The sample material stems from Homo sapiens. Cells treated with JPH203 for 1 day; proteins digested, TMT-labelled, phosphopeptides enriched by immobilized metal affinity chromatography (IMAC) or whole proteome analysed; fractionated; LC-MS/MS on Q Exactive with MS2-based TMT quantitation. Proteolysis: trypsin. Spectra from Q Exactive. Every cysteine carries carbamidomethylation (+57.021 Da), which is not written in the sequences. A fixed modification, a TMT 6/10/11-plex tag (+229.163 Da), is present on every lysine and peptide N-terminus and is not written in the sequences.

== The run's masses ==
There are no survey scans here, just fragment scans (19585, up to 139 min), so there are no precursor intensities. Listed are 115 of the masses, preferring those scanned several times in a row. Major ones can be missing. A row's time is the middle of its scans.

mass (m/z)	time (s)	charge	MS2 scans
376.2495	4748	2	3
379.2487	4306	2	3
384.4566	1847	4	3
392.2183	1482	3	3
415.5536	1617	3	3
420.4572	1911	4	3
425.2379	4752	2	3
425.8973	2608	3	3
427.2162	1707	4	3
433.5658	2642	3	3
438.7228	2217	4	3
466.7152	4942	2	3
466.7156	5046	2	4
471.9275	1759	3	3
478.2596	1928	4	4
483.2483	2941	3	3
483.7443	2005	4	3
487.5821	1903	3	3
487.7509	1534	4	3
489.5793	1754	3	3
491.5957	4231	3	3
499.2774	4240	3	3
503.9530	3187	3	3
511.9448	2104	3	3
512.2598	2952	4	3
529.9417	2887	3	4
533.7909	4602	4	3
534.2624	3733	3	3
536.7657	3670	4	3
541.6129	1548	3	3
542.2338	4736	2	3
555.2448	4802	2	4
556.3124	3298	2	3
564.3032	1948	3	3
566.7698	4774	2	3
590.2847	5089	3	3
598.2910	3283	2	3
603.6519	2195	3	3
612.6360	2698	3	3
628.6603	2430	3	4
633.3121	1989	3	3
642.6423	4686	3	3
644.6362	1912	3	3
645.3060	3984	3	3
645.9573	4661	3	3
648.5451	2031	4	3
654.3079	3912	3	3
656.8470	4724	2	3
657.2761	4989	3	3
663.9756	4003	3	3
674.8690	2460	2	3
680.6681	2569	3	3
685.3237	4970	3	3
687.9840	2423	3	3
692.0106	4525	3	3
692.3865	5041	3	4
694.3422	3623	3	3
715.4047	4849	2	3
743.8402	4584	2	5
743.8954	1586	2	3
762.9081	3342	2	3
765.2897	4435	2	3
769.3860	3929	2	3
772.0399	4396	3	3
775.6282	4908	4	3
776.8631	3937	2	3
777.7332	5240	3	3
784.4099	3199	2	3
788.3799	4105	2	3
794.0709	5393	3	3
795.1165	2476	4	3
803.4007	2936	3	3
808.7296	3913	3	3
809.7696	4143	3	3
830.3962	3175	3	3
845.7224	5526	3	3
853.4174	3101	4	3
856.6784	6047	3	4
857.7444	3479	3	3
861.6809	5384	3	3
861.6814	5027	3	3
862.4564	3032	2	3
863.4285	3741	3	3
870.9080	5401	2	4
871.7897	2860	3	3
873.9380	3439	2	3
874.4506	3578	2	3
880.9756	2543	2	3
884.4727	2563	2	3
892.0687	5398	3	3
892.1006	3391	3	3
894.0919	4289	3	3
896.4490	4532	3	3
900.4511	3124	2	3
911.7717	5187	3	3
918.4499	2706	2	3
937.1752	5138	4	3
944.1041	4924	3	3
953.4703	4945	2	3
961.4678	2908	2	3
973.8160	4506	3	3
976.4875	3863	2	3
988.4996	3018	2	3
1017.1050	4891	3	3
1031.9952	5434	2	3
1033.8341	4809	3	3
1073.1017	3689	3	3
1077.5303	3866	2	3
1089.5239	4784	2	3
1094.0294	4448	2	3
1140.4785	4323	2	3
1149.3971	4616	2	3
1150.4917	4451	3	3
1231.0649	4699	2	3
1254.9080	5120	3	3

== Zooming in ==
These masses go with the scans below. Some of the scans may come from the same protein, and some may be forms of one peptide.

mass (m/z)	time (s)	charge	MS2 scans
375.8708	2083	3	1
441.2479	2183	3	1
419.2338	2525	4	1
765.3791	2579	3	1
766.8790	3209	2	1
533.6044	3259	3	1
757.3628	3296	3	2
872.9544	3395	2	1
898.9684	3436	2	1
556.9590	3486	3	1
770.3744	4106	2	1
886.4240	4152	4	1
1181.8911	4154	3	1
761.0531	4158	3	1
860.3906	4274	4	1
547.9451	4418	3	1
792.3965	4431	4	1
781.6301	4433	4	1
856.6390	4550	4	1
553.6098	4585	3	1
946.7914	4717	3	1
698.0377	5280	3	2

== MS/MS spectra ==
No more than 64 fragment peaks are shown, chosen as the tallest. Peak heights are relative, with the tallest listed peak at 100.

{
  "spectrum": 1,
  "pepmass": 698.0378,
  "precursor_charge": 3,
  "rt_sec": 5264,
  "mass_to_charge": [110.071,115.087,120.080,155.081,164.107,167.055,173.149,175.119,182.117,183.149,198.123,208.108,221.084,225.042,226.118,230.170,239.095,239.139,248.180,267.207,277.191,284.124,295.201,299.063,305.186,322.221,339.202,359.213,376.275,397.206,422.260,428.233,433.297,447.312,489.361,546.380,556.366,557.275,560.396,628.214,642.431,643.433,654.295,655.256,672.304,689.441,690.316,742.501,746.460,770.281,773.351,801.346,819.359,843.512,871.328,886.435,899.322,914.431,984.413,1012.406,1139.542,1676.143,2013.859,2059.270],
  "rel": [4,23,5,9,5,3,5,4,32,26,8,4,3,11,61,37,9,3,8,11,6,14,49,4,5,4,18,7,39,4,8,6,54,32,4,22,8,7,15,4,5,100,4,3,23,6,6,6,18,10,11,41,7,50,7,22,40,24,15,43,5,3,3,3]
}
Ions assigned: 376.275 is y1+ +K; 433.297 is y2+ +G; 546.380 is y3+ +I; 643.433 is y4+ +P; 322.221 is y4++; 742.501 is y5+ +V; 359.213 is b1+ +E; 655.256 is b3+ +S[Phospho]E; 770.281 is b4+ +D; 899.322 is b5+ +E; 1012.406 is b6+ +I; 428.233 is b2-H3PO4+; 557.275 is b3-H3PO4+; 672.304 is b4-H3PO4+; 801.346 is b5-H3PO4+; 914.431 is b6-H3PO4+; 1139.542 is b8-H3PO4+; 871.328 is a5+; 984.413 is a6+; 198.123 is int. PQ-CO; 226.118 is int. PQ; 339.202 is int. IPQ; 230.170 is whole tag
Call: ES[Phospho]EDEIPQLVPIGK
Confidence: secure, 99%
From: Ribosomal L1 domain-containing protein 1 (RSL1D1, O76021)

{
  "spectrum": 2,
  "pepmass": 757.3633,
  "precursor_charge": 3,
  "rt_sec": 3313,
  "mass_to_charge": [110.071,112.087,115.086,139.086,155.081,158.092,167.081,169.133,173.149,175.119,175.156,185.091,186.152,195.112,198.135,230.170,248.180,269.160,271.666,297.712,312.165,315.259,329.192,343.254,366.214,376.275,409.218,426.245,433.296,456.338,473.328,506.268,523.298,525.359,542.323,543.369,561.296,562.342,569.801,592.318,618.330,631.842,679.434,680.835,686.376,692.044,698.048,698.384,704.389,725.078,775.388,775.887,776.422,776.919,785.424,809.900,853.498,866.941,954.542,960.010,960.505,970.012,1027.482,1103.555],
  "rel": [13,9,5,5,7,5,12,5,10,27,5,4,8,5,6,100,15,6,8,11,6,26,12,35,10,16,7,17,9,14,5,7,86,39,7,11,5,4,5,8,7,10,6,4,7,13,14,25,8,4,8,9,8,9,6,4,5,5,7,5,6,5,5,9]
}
Ions assigned: 175.119 is y1+ +R; 329.192 is y3+ +PG; 426.245 is y4+ +P; 523.298 is y5+ +P; 343.254 is b1+ +I; 456.338 is b2+ +I; 158.092 is y1-NH3+; 312.165 is y3-NH3+; 409.218 is y4-NH3+; 506.268 is y5-NH3+; 592.318 is y6-H3PO4+; 775.388 is y16-H3PO4++; 525.359 is b3-H3PO4+; 679.434 is b5-H3PO4+; 853.498 is b7-H3PO4+; 954.542 is b8-H3PO4+; 315.259 is a1+; 155.081 is int. PG; 167.081 is int. PS-H2O; 185.091 is int. PS; 195.112 is int. PP; 112.087 is imm(R-NH3); 230.170 is whole tag; 775.887 is y16-H3PO4++ isotope
Call: IIS[Phospho]PGSSTPSSTRS[Phospho]PPPGR
Confidence: uncertain, 50%
Alternatives: IIS[Phospho]PGSST[Phospho]PSSTRSPPPGR (outside chance, 10%); IISPGSST[Phospho]PSSTRS[Phospho]PPPGR (outside chance, 5%); IISPGS[Phospho]STPSSTRS[Phospho]PPPGR (outside chance, 5%)
Localization is not certain.
From: Regulation of nuclear pre-mRNA domain-containing protein 2 (RPRD2, Q5VT52), if the peptide is right

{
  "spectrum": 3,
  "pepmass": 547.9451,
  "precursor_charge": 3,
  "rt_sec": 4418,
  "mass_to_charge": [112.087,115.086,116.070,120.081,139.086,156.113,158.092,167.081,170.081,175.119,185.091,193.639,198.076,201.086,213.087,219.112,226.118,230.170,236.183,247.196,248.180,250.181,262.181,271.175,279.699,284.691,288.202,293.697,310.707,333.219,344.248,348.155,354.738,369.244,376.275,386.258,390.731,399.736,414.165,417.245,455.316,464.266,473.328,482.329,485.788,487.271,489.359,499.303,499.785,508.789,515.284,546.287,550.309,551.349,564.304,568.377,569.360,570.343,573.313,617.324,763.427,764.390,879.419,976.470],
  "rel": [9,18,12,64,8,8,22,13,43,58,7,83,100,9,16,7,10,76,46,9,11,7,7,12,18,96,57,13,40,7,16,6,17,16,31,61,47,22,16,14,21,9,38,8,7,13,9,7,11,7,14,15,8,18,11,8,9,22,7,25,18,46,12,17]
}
Ions assigned: 175.119 is y1+ +R; 288.202 is y2+ +L; 417.245 is y3+ +E; 546.287 is y4+ +E; 617.324 is y5+ +A; 764.390 is y6+ +F; 879.419 is y7+ +D; 976.470 is y8+ +P; 193.639 is b1++ +R; 250.181 is b2++ +L; 158.092 is y1-NH3+; 271.175 is y2-NH3+; 482.329 is b2-NH3+; 568.377 is b3-H3PO4+; 284.691 is b3-H3PO4++; 333.219 is b4-H3PO4++; 390.731 is b5-H3PO4++; 464.266 is b6-H3PO4++; 499.785 is b7-H3PO4++; 564.304 is b8-H3PO4++; 515.284 is precursor-H3PO4+++; 185.091 is int. PD-CO; 201.086 is int. AE; 213.087 is int. PD; 219.112 is int. FA; 348.155 is int. FAE; 112.087 is imm(R-NH3); 120.081 is imm(F); 230.170 is whole tag
Call: RLS[Phospho]PDFAEELR
Confidence: secure, 99%
From: a variant or close relative of Protein scribble homolog (SCRIB, Q14160)

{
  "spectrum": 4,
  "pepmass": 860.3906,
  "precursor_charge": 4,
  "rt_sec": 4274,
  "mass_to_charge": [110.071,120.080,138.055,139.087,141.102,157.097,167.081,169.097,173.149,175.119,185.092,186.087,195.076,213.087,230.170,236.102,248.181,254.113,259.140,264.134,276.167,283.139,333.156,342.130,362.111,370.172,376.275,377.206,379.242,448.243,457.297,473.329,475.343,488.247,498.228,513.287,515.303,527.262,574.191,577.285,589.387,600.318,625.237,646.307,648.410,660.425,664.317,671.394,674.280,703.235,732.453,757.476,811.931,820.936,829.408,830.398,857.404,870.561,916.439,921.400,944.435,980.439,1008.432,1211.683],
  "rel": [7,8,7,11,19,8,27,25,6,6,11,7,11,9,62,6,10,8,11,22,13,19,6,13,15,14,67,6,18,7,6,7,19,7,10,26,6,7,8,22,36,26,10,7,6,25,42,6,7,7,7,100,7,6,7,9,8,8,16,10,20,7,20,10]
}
Ions assigned: 376.275 is y1+ +K; 475.343 is y2+ +V; 589.387 is y3+ +N; 660.425 is y4+ +A; 757.476 is y5+ +P; 379.242 is y5++; 870.561 is y6+ +L; 1211.683 is y9+ +PDE; 377.206 is b1+ +M[Oxidation]; 448.243 is b2+ +A; 577.285 is b3+ +E; 664.317 is b4+ +S; 921.400 is b6+ +PC; 1008.432 is b7+ +S; 513.287 is b3-CH4SO+; 600.318 is b4-CH4SO+; 646.307 is b4-H2O+; 857.404 is b6-CH4SO+; 944.435 is b7-CH4SO+; 980.439 is a7+; 141.102 is int. PA-CO; 157.097 is int. SP-CO; 167.081 is int. SP-H2O; 169.097 is int. PA; 185.092 is int. SP; 186.087 is int. GQ; 213.087 is int. PD; 283.139 is int. PAN; 342.130 is int. PDE; 362.111 is int. PPS[Phospho]; 370.172 is int. PSGQ; 498.228 is int. PSGQQ; 574.191 is int. PPS[Phospho]PD; 703.235 is int. PPS[Phospho]PDE; 230.170 is whole tag
Call: M[Oxidation]AESPCSPSGQQPPS[Phospho]PPS[Phospho]PDELPANVK
Confidence: uncertain, 50%
Alternatives: M[Oxidation]AESPCSPS[Phospho]GQQPPS[Phospho]PPSPDELPANVK (outside chance, 25%); M[Oxidation]AESPCSPS[Phospho]GQQPPSPPS[Phospho]PDELPANVK (outside chance, 15%)
Localization is not certain.
From: Protein scribble homolog (SCRIB, Q14160)

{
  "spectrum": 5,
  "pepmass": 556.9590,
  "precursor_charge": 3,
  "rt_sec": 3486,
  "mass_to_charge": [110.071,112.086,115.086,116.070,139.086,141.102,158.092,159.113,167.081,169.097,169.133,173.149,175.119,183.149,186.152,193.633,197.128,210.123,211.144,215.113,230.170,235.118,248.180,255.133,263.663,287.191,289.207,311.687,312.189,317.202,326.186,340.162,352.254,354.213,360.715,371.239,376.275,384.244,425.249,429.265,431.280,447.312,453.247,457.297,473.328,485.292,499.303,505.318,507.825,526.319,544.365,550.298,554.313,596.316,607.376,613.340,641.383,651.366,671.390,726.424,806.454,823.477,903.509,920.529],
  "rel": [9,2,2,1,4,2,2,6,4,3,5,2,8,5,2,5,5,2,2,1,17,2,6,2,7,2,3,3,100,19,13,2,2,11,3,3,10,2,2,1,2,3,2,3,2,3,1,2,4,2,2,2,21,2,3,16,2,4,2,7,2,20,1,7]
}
Ions assigned: 175.119 is y1+ +R; 371.239 is y3+ +PV; 499.303 is y5+ +GA; 613.340 is y7+ +GG; 726.424 is y8+ +L; 823.477 is y9+ +P; 920.529 is y10+ +P; 317.202 is b1+ +S; 485.292 is b3+ +PA; 158.092 is y1-NH3+; 354.213 is y3-NH3+; 425.249 is y4-NH3+; 596.316 is y7-NH3+; 806.454 is y9-NH3+; 903.509 is y10-NH3+; 554.313 is b4-H3PO4+; 651.366 is b5-H3PO4+; 289.207 is a1+; 457.297 is a3+; 453.247 is int. PLGGGA; 112.086 is imm(R-NH3); 230.170 is whole tag
Call: SPAS[Phospho]PPPLGGGAPVR
Confidence: secure, 99%
From: Protein scribble homolog (SCRIB, Q14160)

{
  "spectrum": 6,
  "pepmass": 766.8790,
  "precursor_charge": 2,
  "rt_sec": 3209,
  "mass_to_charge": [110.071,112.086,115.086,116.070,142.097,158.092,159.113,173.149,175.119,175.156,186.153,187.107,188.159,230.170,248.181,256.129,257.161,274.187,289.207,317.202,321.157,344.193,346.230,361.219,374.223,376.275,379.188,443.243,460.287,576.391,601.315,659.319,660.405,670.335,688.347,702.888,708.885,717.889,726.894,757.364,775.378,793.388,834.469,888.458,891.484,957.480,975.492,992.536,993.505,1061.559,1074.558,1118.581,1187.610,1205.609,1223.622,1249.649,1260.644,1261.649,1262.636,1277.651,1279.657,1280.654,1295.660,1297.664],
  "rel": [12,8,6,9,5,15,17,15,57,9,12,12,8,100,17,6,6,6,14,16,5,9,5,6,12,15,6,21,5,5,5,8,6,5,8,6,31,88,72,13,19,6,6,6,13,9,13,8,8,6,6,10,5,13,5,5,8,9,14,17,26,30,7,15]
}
Ions assigned: 175.119 is y1+ +R; 274.187 is y2+ +V; 361.219 is y3+ +S; 460.287 is y4+ +V; 660.405 is y6+ +LS; 834.469 is y8+ +SS; 891.484 is y9+ +G; 992.536 is y10+ +T; 317.202 is b1+ +S; 374.223 is b2+ +G; 158.092 is y1-NH3+; 257.161 is y2-NH3+; 344.193 is y3-NH3+; 1061.559 is y11-H3PO4+; 1118.581 is y12-H3PO4+; 443.243 is b3-H3PO4+; 601.315 is b5-H3PO4+; 688.347 is b6-H3PO4+; 775.378 is b7-H3PO4+; 888.458 is b8-H3PO4+; 975.492 is b9-H3PO4+; 1074.558 is b10-H3PO4+; 289.207 is a1+; 346.230 is a2+; 717.889 is precursor-H3PO4++; 112.086 is imm(R-NH3); 230.170 is whole tag
Call: SGS[Phospho]TGSSLSVSVR
Confidence: secure, 98%
From: Brefeldin A-inhibited guanine nucleotide-exchange protein 3 (ARFGEF3, Q5TH69)

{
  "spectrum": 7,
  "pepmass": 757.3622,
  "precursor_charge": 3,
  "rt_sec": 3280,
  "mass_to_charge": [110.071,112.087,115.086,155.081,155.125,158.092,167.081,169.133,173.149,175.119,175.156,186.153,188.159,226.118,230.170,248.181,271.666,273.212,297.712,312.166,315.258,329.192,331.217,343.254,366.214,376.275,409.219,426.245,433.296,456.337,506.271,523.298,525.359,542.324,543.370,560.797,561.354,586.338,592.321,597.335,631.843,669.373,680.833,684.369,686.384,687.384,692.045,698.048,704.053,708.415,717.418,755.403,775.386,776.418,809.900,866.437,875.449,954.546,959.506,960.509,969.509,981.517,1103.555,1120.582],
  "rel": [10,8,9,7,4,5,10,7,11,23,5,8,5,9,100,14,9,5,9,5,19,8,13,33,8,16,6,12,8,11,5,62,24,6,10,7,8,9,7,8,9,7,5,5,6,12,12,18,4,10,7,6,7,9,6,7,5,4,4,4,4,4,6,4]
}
Ions assigned: 175.119 is y1+ +R; 329.192 is y3+ +PG; 426.245 is y4+ +P; 523.298 is y5+ +P; 343.254 is b1+ +I; 456.337 is b2+ +I; 543.370 is b3+ +S; 158.092 is y1-NH3+; 312.166 is y3-NH3+; 409.219 is y4-NH3+; 506.271 is y5-NH3+; 592.321 is y6-H3PO4+; 1120.582 is y11-H3PO4+; 560.797 is y11-H3PO4++; 525.359 is b3-H2O+; 954.546 is b8-H3PO4+; 315.258 is a1+; 112.087 is imm(R-NH3); 230.170 is whole tag
Call: IISPGSST[Phospho]PSSTRS[Phospho]PPPGR
Confidence: uncertain, 40%
Alternatives: IISPGS[Phospho]STPSSTRS[Phospho]PPPGR (outside chance, 20%); IIS[Phospho]PGSSTPSSTRS[Phospho]PPPGR (outside chance, 15%); IISPGSS[Phospho]TPSSTRS[Phospho]PPPGR (outside chance, 10%)
Localization is not certain.
From: Regulation of nuclear pre-mRNA domain-containing protein 2 (RPRD2, Q5VT52)

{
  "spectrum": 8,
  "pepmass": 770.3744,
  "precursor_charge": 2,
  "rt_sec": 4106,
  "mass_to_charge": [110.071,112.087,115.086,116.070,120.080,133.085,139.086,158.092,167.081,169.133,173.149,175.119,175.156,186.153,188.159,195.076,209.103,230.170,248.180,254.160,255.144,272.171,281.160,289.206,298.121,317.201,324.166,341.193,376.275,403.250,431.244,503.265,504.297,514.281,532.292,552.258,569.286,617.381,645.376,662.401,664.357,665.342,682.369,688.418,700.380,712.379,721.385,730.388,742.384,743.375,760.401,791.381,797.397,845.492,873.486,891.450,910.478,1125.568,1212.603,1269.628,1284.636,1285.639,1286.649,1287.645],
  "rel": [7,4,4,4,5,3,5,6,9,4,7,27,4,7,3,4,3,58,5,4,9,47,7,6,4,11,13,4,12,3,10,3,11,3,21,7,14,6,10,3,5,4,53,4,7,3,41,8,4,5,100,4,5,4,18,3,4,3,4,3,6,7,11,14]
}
Ions assigned: 175.119 is y1+ +R; 272.171 is y2+ +P; 317.201 is b1+ +S; 431.244 is b2+ +N; 532.292 is b3+ +T; 645.376 is b4+ +I; 760.401 is b5+ +D; 873.486 is b6+ +L; 158.092 is y1-NH3+; 254.160 is y2-H2O+; 255.144 is y2-NH3+; 341.193 is y3-H3PO4+; 569.286 is y5-H3PO4+; 682.369 is y6-H3PO4+; 797.397 is y7-H3PO4+; 910.478 is y8-H3PO4+; 1125.568 is y10-H3PO4+; 514.281 is b3-H2O+; 742.384 is b5-H2O+; 743.375 is b5-NH3+; 289.206 is a1+; 403.250 is a2+; 504.297 is a3+; 617.381 is a4+; 845.492 is a6+; 721.385 is precursor-H3PO4++; 112.087 is imm(R-NH3); 230.170 is whole tag
Call: SNTIDLPMS[Phospho]PR
Confidence: secure, 99%
From: Signal transducer and activator of transcription 3 (STAT3, P40763)

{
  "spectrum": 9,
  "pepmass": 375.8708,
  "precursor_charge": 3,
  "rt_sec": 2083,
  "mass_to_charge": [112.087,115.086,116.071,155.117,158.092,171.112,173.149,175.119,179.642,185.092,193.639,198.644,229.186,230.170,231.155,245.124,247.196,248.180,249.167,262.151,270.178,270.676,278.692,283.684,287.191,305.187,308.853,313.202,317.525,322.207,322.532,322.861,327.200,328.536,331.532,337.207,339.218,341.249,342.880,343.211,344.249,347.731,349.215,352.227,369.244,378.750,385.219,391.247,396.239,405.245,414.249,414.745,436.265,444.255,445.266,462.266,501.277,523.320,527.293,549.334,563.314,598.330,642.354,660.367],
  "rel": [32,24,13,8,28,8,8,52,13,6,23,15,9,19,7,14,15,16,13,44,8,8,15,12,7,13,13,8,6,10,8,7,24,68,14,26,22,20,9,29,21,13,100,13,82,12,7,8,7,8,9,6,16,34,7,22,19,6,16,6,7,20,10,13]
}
Ions assigned: 175.119 is y1+ +R; 262.151 is y2+ +S; 462.266 is y4+ +SL; 193.639 is b1++ +R; 158.092 is y1-NH3+; 245.124 is y2-NH3+; 444.255 is y4-H2O+; 642.354 is y6-H3PO4+; 283.684 is b3-H3PO4++; 327.200 is b4-H3PO4++; 343.211 is precursor-H3PO4+++; 112.087 is imm(R-NH3); 230.170 is whole tag
Call: RPT[Phospho]SLSR
Confidence: uncertain, 55%
From: Rho GTPase-activating protein 45 (ARHGAP45, Q92619), if the peptide is right

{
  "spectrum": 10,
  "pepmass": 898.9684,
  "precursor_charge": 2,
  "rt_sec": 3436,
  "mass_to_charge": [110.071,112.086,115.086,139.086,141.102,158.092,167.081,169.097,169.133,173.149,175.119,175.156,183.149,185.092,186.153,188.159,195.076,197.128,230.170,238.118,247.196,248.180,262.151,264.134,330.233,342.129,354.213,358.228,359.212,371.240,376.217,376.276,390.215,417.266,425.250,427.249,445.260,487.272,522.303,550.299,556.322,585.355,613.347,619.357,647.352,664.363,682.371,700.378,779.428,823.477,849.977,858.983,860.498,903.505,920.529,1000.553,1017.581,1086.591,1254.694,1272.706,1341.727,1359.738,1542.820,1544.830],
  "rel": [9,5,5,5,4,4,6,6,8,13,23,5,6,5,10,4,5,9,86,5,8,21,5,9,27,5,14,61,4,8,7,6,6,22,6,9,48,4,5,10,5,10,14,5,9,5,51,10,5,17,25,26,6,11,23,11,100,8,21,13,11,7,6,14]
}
Relative to scan 5, the neutral mass is about 128.07 Da heavier. Shared peaks include that scan's y1+, y3+, y9+ and y10+. Shifted by that mass: scan 5's b1+ to 445.260 (b2+ here), b3+ to 613.347 (b4+ here).
Ions assigned: 175.119 is y1+ +R; 371.240 is y3+ +PV; 556.322 is y6+ +GGA; 823.477 is y9+ +PLG; 920.529 is y10+ +P; 1017.581 is y11+ +P; 358.228 is b1+ +Q; 445.260 is b2+ +S; 613.347 is b4+ +PA; 158.092 is y1-NH3+; 354.213 is y3-NH3+; 425.250 is y4-NH3+; 903.505 is y10-NH3+; 1000.553 is y11-NH3+; 1254.694 is y14-H3PO4+; 1341.727 is y15-H3PO4+; 427.249 is b2-H2O+; 682.371 is b5-H3PO4+; 779.428 is b6-H3PO4+; 330.233 is a1+; 417.266 is a2+; 585.355 is a4+; 849.977 is precursor-H3PO4++; 141.102 is int. PA-CO; 167.081 is int. SP-H2O; 169.097 is int. PA; 169.133 is int. PV-CO; 185.092 is int. SP; 197.128 is int. PV; 112.086 is imm(R-NH3); 230.170 is whole tag
Call: QSPAS[Phospho]PPPLGGGAPVR
Confidence: secure, 99%
From: Protein scribble homolog (SCRIB, Q14160)

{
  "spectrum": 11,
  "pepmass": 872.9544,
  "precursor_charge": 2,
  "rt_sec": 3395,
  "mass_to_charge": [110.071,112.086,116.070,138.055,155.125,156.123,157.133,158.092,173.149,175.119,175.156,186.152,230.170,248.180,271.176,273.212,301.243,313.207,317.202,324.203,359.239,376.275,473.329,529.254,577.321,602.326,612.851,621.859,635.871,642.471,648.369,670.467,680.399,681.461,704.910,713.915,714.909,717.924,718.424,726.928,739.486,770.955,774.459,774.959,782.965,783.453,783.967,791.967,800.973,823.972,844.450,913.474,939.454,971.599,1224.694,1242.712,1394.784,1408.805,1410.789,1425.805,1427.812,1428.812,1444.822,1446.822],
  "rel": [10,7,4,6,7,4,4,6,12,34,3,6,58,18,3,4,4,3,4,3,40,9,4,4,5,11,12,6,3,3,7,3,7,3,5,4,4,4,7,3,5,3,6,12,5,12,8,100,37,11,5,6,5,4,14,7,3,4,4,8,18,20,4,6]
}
Ions assigned: 175.119 is y1+ +R; 359.239 is y3+ +AL; 602.326 is y5+ +QD; 844.450 is y7+ +LE; 158.092 is y1-NH3+; 271.176 is y2-NH3+; 913.474 is y8-H3PO4+; 635.871 is y9-H3PO4++; 670.467 is b2-CH4SO+; 823.972 is precursor-H3PO4++; 112.086 is imm(R-NH3); 230.170 is whole tag
Call: M[Oxidation]KS[Phospho]LEQDALR
Confidence: secure, 99%
From: Protein scribble homolog (SCRIB, Q14160)

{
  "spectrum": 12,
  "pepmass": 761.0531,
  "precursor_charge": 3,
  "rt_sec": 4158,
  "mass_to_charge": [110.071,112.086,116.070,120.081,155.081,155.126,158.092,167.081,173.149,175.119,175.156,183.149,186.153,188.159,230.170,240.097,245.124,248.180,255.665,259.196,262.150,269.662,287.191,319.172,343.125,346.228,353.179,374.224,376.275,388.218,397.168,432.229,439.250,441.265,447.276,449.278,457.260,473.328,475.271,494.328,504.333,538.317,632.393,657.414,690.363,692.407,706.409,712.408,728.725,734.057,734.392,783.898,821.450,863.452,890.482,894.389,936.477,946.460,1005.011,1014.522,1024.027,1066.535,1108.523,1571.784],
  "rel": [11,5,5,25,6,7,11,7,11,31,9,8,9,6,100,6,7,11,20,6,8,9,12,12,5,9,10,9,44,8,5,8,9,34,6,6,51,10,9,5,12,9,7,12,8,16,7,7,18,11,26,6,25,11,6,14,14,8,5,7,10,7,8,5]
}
Ions assigned: 175.119 is y1+ +R; 262.150 is y2+ +S; 692.407 is y6+; 821.450 is y7+ +E; 936.477 is y8+ +D; 1108.523 is y10+ +GD; 863.452 is y13++ +PYK; 287.191 is b1+ +G; 374.224 is b2+ +S; 158.092 is y1-NH3+; 245.124 is y2-NH3+; 457.260 is b3-H3PO4+; 259.196 is a1+; 346.228 is a2+; 112.086 is imm(R-NH3); 120.081 is imm(F); 230.170 is whole tag
Call: GST[Phospho]PYKGDDEGIFISR via the M+1 peak
Confidence: uncertain, 50%
Alternatives: GSTPY[Phospho]KGDDEGIFISR via the M+1 peak (uncertain, 45%)
Localization is not certain.
From: Protein scribble homolog (SCRIB, Q14160)

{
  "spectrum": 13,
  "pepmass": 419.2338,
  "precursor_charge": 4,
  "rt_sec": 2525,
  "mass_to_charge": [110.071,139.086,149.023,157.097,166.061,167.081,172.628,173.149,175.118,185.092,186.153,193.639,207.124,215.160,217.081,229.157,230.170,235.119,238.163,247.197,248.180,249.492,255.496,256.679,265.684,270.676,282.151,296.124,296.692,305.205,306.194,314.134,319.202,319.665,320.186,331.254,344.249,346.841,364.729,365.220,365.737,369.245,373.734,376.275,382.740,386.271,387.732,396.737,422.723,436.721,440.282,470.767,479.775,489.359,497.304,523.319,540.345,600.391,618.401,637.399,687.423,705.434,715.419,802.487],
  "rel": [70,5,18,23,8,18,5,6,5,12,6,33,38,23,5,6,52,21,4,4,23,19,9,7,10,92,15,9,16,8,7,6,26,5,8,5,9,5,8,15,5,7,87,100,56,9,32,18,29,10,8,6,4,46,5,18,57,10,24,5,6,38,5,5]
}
Ions assigned: 376.275 is y1+ +K; 489.359 is y2+ +L; 618.401 is y3+ +E; 705.434 is y4+ +S; 802.487 is y5+ +P; 386.271 is b1+ +R; 193.639 is b1++; 229.157 is b2++ +A; 319.665 is b3++ +T[Phospho]; 436.721 is b5++ +PH; 600.391 is y3-H2O+; 687.423 is y4-H2O+; 440.282 is b2-NH3+; 540.345 is b3-H3PO4+; 270.676 is b3-H3PO4++; 637.399 is b4-H3PO4+; 319.202 is b4-H3PO4++; 387.732 is b5-H3PO4++; 479.775 is b7-H3PO4++; 157.097 is int. PS-CO; 167.081 is int. PS-H2O; 185.092 is int. PS; 207.124 is int. PH-CO; 217.081 is int. SE; 235.119 is int. PH; 296.124 is int. PSE-H2O; 314.134 is int. PSE; 110.071 is imm(H); 230.170 is whole tag
Call: RAT[Phospho]PHPSELK
Confidence: secure, 99%
From: Protein scribble homolog (SCRIB, Q14160)

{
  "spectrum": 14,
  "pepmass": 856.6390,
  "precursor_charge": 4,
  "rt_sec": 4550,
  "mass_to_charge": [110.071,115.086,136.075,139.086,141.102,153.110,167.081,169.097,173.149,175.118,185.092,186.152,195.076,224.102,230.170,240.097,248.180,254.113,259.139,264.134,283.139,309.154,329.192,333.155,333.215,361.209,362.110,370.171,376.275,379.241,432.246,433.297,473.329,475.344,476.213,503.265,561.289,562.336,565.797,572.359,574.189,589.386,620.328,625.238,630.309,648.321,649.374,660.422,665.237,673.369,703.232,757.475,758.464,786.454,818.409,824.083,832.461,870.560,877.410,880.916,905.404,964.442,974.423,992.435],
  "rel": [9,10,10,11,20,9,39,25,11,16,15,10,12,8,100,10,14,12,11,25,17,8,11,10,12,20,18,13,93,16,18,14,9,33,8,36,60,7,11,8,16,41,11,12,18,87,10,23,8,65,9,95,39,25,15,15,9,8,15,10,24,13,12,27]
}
Ions assigned: 376.275 is y1+ +K; 475.344 is y2+ +V; 589.386 is y3+ +N; 660.422 is y4+ +A; 757.475 is y5+ +P; 379.241 is y5++; 870.560 is y6+ +L; 361.209 is b1+ +M; 432.246 is b2+ +A; 561.289 is b3+ +E; 648.321 is b4+ +S; 905.404 is b6+ +PC; 992.435 is b7+ +S; 572.359 is y3-NH3+; 630.309 is b4-H2O+; 974.423 is b7-H2O+; 333.215 is a1+; 620.328 is a4+; 877.410 is a6+; 964.442 is a7+; 141.102 is int. PA-CO; 167.081 is int. SP-H2O; 169.097 is int. PA; 185.092 is int. SP; 283.139 is int. PAN; 362.110 is int. PPS[Phospho]; 230.170 is whole tag
Call: MAESPCSPS[Phospho]GQQPPS[Phospho]PPSPDELPANVK via the M+1 peak
Confidence: uncertain, 55%
Alternatives: MAESPCS[Phospho]PSGQQPPS[Phospho]PPSPDELPANVK via the M+1 peak (outside chance, 15%); MAESPCSPSGQQPPS[Phospho]PPS[Phospho]PDELPANVK via the M+1 peak (outside chance, 5%)
Localization is not certain.
From: Protein scribble homolog (SCRIB, Q14160), if the peptide is right

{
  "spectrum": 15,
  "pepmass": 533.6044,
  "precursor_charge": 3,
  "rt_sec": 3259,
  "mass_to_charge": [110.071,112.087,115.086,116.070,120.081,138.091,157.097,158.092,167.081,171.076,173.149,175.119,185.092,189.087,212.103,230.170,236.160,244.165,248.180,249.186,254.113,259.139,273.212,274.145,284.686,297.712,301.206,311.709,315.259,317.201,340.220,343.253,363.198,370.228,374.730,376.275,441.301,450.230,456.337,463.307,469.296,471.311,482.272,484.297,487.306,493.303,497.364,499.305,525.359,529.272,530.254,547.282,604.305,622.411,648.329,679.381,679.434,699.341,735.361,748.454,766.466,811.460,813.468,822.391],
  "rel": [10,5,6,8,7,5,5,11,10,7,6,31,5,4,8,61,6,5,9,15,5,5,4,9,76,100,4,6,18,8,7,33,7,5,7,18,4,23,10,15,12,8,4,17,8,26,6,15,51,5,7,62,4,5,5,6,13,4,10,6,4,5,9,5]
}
Ions assigned: 175.119 is y1+ +R; 363.198 is y3+ +ST; 450.230 is y4+ +S; 547.282 is y5+ +P; 274.145 is y5++; 648.329 is y6+ +T; 735.361 is y7+ +S; 822.391 is y8+ +S; 343.253 is b1+ +I; 456.337 is b2+ +I; 158.092 is y1-NH3+; 259.139 is y2-NH3+; 529.272 is y5-H2O+; 530.254 is y5-NH3+; 525.359 is b3-H3PO4+; 622.411 is b4-H3PO4+; 679.434 is b5-H3PO4+; 766.466 is b6-H3PO4+; 315.259 is a1+; 112.087 is imm(R-NH3); 230.170 is whole tag
Call: IIS[Phospho]PGSSTPSSTR
Confidence: secure, 99%
From: Regulation of nuclear pre-mRNA domain-containing protein 2 (RPRD2, Q5VT52)

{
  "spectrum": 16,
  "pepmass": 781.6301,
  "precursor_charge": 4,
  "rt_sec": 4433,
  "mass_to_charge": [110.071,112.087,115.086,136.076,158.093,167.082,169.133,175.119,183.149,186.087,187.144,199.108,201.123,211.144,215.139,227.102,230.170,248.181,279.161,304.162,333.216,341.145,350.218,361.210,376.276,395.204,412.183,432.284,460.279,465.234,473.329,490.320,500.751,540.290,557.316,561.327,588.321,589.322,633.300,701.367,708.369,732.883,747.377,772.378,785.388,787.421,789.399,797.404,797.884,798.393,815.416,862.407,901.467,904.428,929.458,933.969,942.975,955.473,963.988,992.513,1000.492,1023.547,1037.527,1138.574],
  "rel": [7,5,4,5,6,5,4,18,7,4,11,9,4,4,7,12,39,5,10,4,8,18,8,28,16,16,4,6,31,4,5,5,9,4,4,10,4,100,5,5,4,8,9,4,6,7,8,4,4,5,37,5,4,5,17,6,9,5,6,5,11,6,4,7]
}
Ions assigned: 175.119 is y1+ +R; 304.162 is y2+ +E; 557.316 is y4+ +PR; 279.161 is y4++; 361.210 is b1+ +M; 460.279 is b2+ +V; 589.322 is b3+ +E; 815.416 is b5+ +PE; 929.458 is b6+ +N; 1000.492 is b7+ +A; 158.093 is y1-NH3+; 540.290 is y4-NH3+; 789.399 is y6-H3PO4+; 395.204 is y6-H3PO4++; 904.428 is y7-H3PO4+; 963.988 is y16-H3PO4++; 797.404 is b5-H2O+; 333.216 is a1+; 432.284 is a2+; 561.327 is a3+; 787.421 is a5+; 901.467 is a6+; 183.149 is int. PL-CO; 186.087 is int. NA; 187.144 is int. TI-CO; 199.108 is int. TP; 201.123 is int. VT; 211.144 is int. PL; 215.139 is int. TI; 227.102 is int. EP; 341.145 is int. PEN; 412.183 is int. PENA; 708.369 is int. PLRPED; 112.087 is imm(R-NH3); 136.076 is imm(Y); 230.170 is whole tag
Call: MVEPENAVTITPLRPEDDYS[Phospho]PRER
Confidence: secure, 99%
From: Protein scribble homolog (SCRIB, Q14160)

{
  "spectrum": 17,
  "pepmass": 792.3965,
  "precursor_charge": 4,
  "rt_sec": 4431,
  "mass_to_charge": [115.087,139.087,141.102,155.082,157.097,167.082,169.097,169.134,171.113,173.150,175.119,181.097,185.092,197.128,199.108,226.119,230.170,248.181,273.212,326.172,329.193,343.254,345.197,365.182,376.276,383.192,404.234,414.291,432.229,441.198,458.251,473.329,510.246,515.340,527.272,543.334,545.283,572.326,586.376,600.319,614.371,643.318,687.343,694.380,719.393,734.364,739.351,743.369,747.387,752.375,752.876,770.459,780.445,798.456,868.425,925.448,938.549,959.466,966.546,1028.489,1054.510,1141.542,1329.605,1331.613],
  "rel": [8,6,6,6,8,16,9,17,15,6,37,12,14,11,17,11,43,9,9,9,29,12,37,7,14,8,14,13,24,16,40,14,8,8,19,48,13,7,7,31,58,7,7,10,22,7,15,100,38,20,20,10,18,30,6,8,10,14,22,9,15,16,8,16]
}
Ions assigned: 175.119 is y1+ +R; 329.193 is y3+ +PG; 343.254 is b1+ +L; 414.291 is b2+ +A; 543.334 is b3+ +E; 614.371 is b4+ +A; 798.456 is b6+ +PS; 966.546 is b8+ +PA; 687.343 is y7-H3PO4+; 780.445 is b6-H2O+; 515.340 is a3+; 586.376 is a4+; 770.459 is a6+; 938.549 is a8+; 326.172 is int. PVE; 383.192 is int. PTPS; 441.198 is int. PVED; 230.170 is whole tag
Call: LAEAPSPAPTPSPTPVEDLGPQTSTS[Phospho]PGR
Confidence: uncertain, 50%
Alternatives: LAEAPSPAPTPSPTPVEDLGPQTS[Phospho]TSPGR (outside chance, 10%); LAEAPSPAPTPSPTPVEDLGPQT[Phospho]STSPGR (outside chance, 10%); LAEAPSPAPTPSPTPVEDLGPQTST[Phospho]SPGR (outside chance, 10%)
Localization is not certain.
From: Protein scribble homolog (SCRIB, Q14160), if the peptide is right

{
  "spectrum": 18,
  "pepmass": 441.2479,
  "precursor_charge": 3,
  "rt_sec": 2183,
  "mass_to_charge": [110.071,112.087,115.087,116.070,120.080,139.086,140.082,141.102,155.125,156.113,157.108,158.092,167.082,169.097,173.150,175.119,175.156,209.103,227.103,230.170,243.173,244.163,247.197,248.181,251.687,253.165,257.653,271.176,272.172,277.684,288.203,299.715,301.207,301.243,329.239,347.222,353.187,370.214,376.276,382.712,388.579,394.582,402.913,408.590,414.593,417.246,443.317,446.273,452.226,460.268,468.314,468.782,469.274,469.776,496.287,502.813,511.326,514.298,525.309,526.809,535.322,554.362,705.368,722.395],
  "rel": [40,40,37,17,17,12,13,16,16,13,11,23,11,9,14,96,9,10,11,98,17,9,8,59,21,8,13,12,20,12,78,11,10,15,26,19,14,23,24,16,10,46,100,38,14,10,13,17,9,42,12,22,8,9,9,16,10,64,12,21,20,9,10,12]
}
Ions assigned: 175.119 is y1+ +R; 288.203 is y2+ +L; 417.246 is y3+ +E; 514.298 is y4+ +P; 257.653 is y4++; 329.239 is b1+ +V; 243.173 is b2++ +R; 157.108 is y1-H2O+; 158.092 is y1-NH3+; 271.176 is y2-NH3+; 496.287 is y4-H2O+; 370.214 is y6-H3PO4++; 468.314 is b2-NH3+; 554.362 is b3-H3PO4+; 277.684 is b3-H3PO4++; 468.782 is b6-H3PO4++; 301.243 is a1+; 408.590 is precursor-H3PO4+++; 112.087 is imm(R-NH3); 230.170 is whole tag
Call: VRS[Phospho]RPELR
Confidence: secure, 99%
From: Small ribosomal subunit protein mS31 (MRPS31, Q92665)

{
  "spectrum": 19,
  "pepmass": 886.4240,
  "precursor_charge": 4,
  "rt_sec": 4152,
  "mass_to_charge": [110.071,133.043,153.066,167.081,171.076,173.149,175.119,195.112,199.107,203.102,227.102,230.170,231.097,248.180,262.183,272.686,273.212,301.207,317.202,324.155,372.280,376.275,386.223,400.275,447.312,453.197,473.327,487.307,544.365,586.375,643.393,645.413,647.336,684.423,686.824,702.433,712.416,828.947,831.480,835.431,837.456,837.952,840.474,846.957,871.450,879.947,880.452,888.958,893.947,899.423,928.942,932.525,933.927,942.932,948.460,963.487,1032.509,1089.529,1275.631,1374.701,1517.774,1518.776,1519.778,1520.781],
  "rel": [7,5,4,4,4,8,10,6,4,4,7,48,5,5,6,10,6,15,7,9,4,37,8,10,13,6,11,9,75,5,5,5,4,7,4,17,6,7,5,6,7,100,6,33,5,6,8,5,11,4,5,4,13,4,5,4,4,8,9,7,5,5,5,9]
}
Ions assigned: 376.275 is y1+ +K; 447.312 is y2+ +A; 544.365 is y3+ +P; 272.686 is y3++; 645.413 is y4+ +T; 702.433 is y5+ +G; 831.480 is y6+ +E; 932.525 is y7+ +T; 317.202 is b1+ +S; 686.824 is b10++; 899.423 is b15++; 942.932 is b16++ +S; 684.423 is y5-H2O+; 386.223 is b2-H3PO4+; 647.336 is b4-H3PO4+; 948.460 is b7-H3PO4+; 893.947 is b16-H3PO4++; 933.927 is b16-H2O++; 324.155 is int. PPE; 453.197 is int. PPEE; 133.043 is imm(C(cam)); 230.170 is whole tag
Call: SS[Phospho]FNVSDVARPEAAGSPPEEGGCTEGTPAK
Confidence: favoured, 75%
Alternatives: SSFNVS[Phospho]DVARPEAAGSPPEEGGCTEGTPAK (outside chance, 10%)
Localization is not certain.
From: Rho GTPase-activating protein 45 (ARHGAP45, Q92619)

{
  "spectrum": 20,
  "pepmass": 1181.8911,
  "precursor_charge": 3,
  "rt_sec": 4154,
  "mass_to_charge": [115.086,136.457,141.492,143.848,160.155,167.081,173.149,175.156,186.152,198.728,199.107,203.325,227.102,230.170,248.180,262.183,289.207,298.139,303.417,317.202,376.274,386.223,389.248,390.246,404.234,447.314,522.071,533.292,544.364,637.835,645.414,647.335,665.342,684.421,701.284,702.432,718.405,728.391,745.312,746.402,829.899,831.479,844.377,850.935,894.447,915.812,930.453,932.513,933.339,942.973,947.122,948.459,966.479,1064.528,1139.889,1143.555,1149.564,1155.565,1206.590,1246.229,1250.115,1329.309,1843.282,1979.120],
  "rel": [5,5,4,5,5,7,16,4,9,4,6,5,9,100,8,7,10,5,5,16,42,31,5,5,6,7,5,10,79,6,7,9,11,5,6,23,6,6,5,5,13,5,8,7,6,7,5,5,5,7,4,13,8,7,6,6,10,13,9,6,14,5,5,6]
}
Ions assigned: 376.274 is y1+ +K; 447.314 is y2+ +A; 544.364 is y3+ +P; 645.414 is y4+ +T; 702.432 is y5+ +G; 831.479 is y6+ +E; 932.513 is y7+ +T; 1149.564 is y9+ +GC; 1206.590 is y10+ +G; 829.899 is y14++; 317.202 is b1+ +S; 745.312 is b4+ +S[Phospho]FN; 844.377 is b5+ +V; 684.421 is y5-H2O+; 1155.565 is y21-NH3++; 386.223 is b2-H3PO4+; 533.292 is b3-H3PO4+; 647.335 is b4-H3PO4+; 746.402 is b5-H3PO4+; 948.459 is b7-H3PO4+; 637.835 is b10-H3PO4++; 289.207 is a1+; 199.107 is int. TP; 227.102 is int. PE; 298.139 is int. PEA; 230.170 is whole tag
Call: SS[Phospho]FNVSDVARPEAAGSPPEEGGCTEGTPAK via the M+1 peak
Confidence: probable, 95%
From: Rho GTPase-activating protein 45 (ARHGAP45, Q92619)

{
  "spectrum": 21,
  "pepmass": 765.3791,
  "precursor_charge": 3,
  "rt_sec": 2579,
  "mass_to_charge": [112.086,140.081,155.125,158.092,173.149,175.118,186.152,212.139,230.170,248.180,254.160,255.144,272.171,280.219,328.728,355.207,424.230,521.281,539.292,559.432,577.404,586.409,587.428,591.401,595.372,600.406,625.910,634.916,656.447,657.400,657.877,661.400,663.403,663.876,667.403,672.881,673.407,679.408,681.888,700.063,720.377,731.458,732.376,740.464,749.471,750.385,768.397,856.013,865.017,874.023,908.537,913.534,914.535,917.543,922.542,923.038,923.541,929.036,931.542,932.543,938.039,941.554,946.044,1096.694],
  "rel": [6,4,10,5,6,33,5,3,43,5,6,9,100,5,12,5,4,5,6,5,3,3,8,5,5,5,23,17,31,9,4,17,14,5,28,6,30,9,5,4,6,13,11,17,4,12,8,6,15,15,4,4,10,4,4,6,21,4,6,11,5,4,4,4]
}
Ions assigned: 175.118 is y1+ +R; 272.171 is y2+ +P; 587.428 is b1+ +K; 158.092 is y1-NH3+; 254.160 is y2-H2O+; 255.144 is y2-NH3+; 355.207 is y3-H3PO4+; 539.292 is y5-H3PO4+; 750.385 is y7-H3PO4+; 656.447 is b2-H3PO4+; 328.728 is b2-H3PO4++; 591.401 is b5-H3PO4++; 559.432 is a1+; 112.086 is imm(R-NH3); 230.170 is whole tag
Call: KS[Phospho]PAKS[Phospho]PNPST[Phospho]PR
Confidence: probable, 90%
Alternatives: KS[Phospho]PAKSPNPS[Phospho]T[Phospho]PR (outside chance, 5%)
Localization is not certain.
From: Ribosomal L1 domain-containing protein 1 (RSL1D1, O76021)

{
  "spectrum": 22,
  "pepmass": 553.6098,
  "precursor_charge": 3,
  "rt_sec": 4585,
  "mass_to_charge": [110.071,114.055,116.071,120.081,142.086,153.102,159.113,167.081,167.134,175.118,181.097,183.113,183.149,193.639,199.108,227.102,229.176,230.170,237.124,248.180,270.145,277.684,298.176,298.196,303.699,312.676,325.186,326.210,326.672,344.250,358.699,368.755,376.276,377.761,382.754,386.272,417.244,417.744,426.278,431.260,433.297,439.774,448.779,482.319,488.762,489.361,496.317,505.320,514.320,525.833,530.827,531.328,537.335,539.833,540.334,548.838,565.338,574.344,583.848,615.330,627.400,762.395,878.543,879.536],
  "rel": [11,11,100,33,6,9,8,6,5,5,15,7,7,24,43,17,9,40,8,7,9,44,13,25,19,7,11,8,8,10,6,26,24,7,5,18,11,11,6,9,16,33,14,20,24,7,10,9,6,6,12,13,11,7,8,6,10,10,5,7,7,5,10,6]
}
Ions assigned: 116.071 is y1+ +P; 386.272 is b1+ +R; 193.639 is b1++; 326.672 is b3++ +VS[Phospho]; 488.762 is b6++ +PLN; 199.108 is y2-H3PO4+; 298.176 is y3-H3PO4+; 277.684 is b3-H3PO4++; 326.210 is b4-H3PO4++; 382.754 is b5-H3PO4++; 878.543 is b6-H3PO4+; 439.774 is b6-H3PO4++; 496.317 is b7-H3PO4++; 539.833 is b8-H3PO4++; 325.186 is int. PLN; 230.170 is whole tag; 540.334 is b8-H3PO4++ isotope
Call: RVS[Phospho]PLNLSSVT[Phospho]P
Confidence: secure, 98%
From: Cell division cycle protein 23 homolog (CDC23, Q9UJX2)

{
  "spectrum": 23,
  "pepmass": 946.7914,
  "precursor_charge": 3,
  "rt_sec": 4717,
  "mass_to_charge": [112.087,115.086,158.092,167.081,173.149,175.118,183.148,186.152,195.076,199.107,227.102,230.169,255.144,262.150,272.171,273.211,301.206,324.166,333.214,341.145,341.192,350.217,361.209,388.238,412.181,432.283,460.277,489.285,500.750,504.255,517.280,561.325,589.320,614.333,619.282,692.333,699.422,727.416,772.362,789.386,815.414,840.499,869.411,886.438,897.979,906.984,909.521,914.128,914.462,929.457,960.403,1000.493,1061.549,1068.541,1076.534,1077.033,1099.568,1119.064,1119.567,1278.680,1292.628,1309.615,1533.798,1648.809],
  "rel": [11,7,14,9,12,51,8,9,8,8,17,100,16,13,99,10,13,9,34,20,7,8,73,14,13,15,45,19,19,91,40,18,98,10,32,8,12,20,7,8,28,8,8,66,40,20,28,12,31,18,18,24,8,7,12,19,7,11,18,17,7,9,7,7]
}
Compared with scan 16, this peptide measures about 285.14 Da lighter. Recurring here: that scan's b1+, b2+, b3+, b5+, b6+, b7+ and y1+. Moved by the same mass: that scan's y4+ to 272.171 (y2+ here).
Ions assigned: 175.118 is y1+ +R; 272.171 is y2+ +P; 361.209 is b1+ +M; 460.277 is b2+ +V; 589.320 is b3+ +E; 815.414 is b5+ +PE; 929.457 is b6+ +N; 1000.493 is b7+ +A; 1099.568 is b8+ +V; 1061.549 is b17++; 1119.064 is b18++ +D; 158.092 is y1-NH3+; 255.144 is y2-NH3+; 341.192 is y3-H3PO4+; 504.255 is y4-H3PO4+; 619.282 is y5-H3PO4+; 960.403 is y8-H3PO4+; 1076.534 is y19-H3PO4++; 333.214 is a1+; 432.283 is a2+; 561.325 is a3+; 914.128 is precursor-H3PO4+++; 199.107 is int. TP; 227.102 is int. EP; 341.145 is int. PEN; 412.181 is int. PENA; 112.087 is imm(R-NH3); 230.169 is whole tag; 914.462 is precursor-H3PO4+++ isotope; 1077.033 is y19-H3PO4++ isotope; 1119.567 is b18++ isotope
Call: MVEPENAVTITPLRPEDDYS[Phospho]PR
Confidence: secure, 99%
From: Protein scribble homolog (SCRIB, Q14160)

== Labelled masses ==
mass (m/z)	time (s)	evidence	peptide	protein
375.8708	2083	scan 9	RPT[Phospho]SLSR (uncertain)	ARHGAP45, if the peptide is right
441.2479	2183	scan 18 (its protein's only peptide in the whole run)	VRS[Phospho]RPELR	MRPS31 (rests on one peptide)
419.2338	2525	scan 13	RAT[Phospho]PHPSELK	SCRIB
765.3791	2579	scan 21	KS[Phospho]PAKS[Phospho]PNPST[Phospho]PR (site uncertain)	RSL1D1
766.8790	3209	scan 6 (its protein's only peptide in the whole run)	SGS[Phospho]TGSSLSVSVR	ARFGEF3 (rests on one peptide)
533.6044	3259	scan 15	IIS[Phospho]PGSSTPSSTR	RPRD2
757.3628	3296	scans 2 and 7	IIS[Phospho]PGSSTPSSTRS[Phospho]PPPGR (uncertain)	RPRD2, if the peptide is right
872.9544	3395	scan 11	M[Oxidation]KS[Phospho]LEQDALR	SCRIB
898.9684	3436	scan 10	QSPAS[Phospho]PPPLGGGAPVR	SCRIB
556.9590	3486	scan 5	SPAS[Phospho]PPPLGGGAPVR	SCRIB
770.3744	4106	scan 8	SNTIDLPMS[Phospho]PR	STAT3
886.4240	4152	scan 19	SS[Phospho]FNVSDVARPEAAGSPPEEGGCTEGTPAK (site uncertain)	ARHGAP45
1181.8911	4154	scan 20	SS[Phospho]FNVSDVARPEAAGSPPEEGGCTEGTPAK via the M+1 peak	ARHGAP45
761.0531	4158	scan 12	GST[Phospho]PYKGDDEGIFISR via the M+1 peak (site uncertain)	SCRIB
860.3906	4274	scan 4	M[Oxidation]AESPCSPSGQQPPS[Phospho]PPS[Phospho]PDELPANVK (site uncertain)	SCRIB
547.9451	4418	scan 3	RLS[Phospho]PDFAEELR	a variant or close relative of SCRIB
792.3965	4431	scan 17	LAEAPSPAPTPSPTPVEDLGPQTSTS[Phospho]PGR (only a guess)	SCRIB, if the peptide is right
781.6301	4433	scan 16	MVEPENAVTITPLRPEDDYS[Phospho]PRER	SCRIB
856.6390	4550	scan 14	MAESPCSPS[Phospho]GQQPPS[Phospho]PPSPDELPANVK via the M+1 peak (uncertain)	SCRIB, if the peptide is right
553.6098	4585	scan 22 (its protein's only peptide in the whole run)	RVS[Phospho]PLNLSSVT[Phospho]P	CDC23 (rests on one peptide)
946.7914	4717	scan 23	MVEPENAVTITPLRPEDDYS[Phospho]PR	SCRIB
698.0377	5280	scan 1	ES[Phospho]EDEIPQLVPIGK	RSL1D1

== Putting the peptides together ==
- Scans 1 and 21: 2 peptides of Ribosomal L1 domain-containing protein 1 (RSL1D1, O76021). These scans cover residues 360-373 and 391-403 of its 490 residues.
- Scans 3, 4, 5, 10, 11, 12, 13, 16 and 23: 9 peptides of Protein scribble homolog (SCRIB, Q14160) or of its close relatives. Scans 14 and 17 may belong here too.
- Scans 7 and 15: 2 peptides of Regulation of nuclear pre-mRNA domain-containing protein 2 (RPRD2, Q5VT52). These scans cover residues 756-774 of its 1461 residues. Scan 2 may belong here too.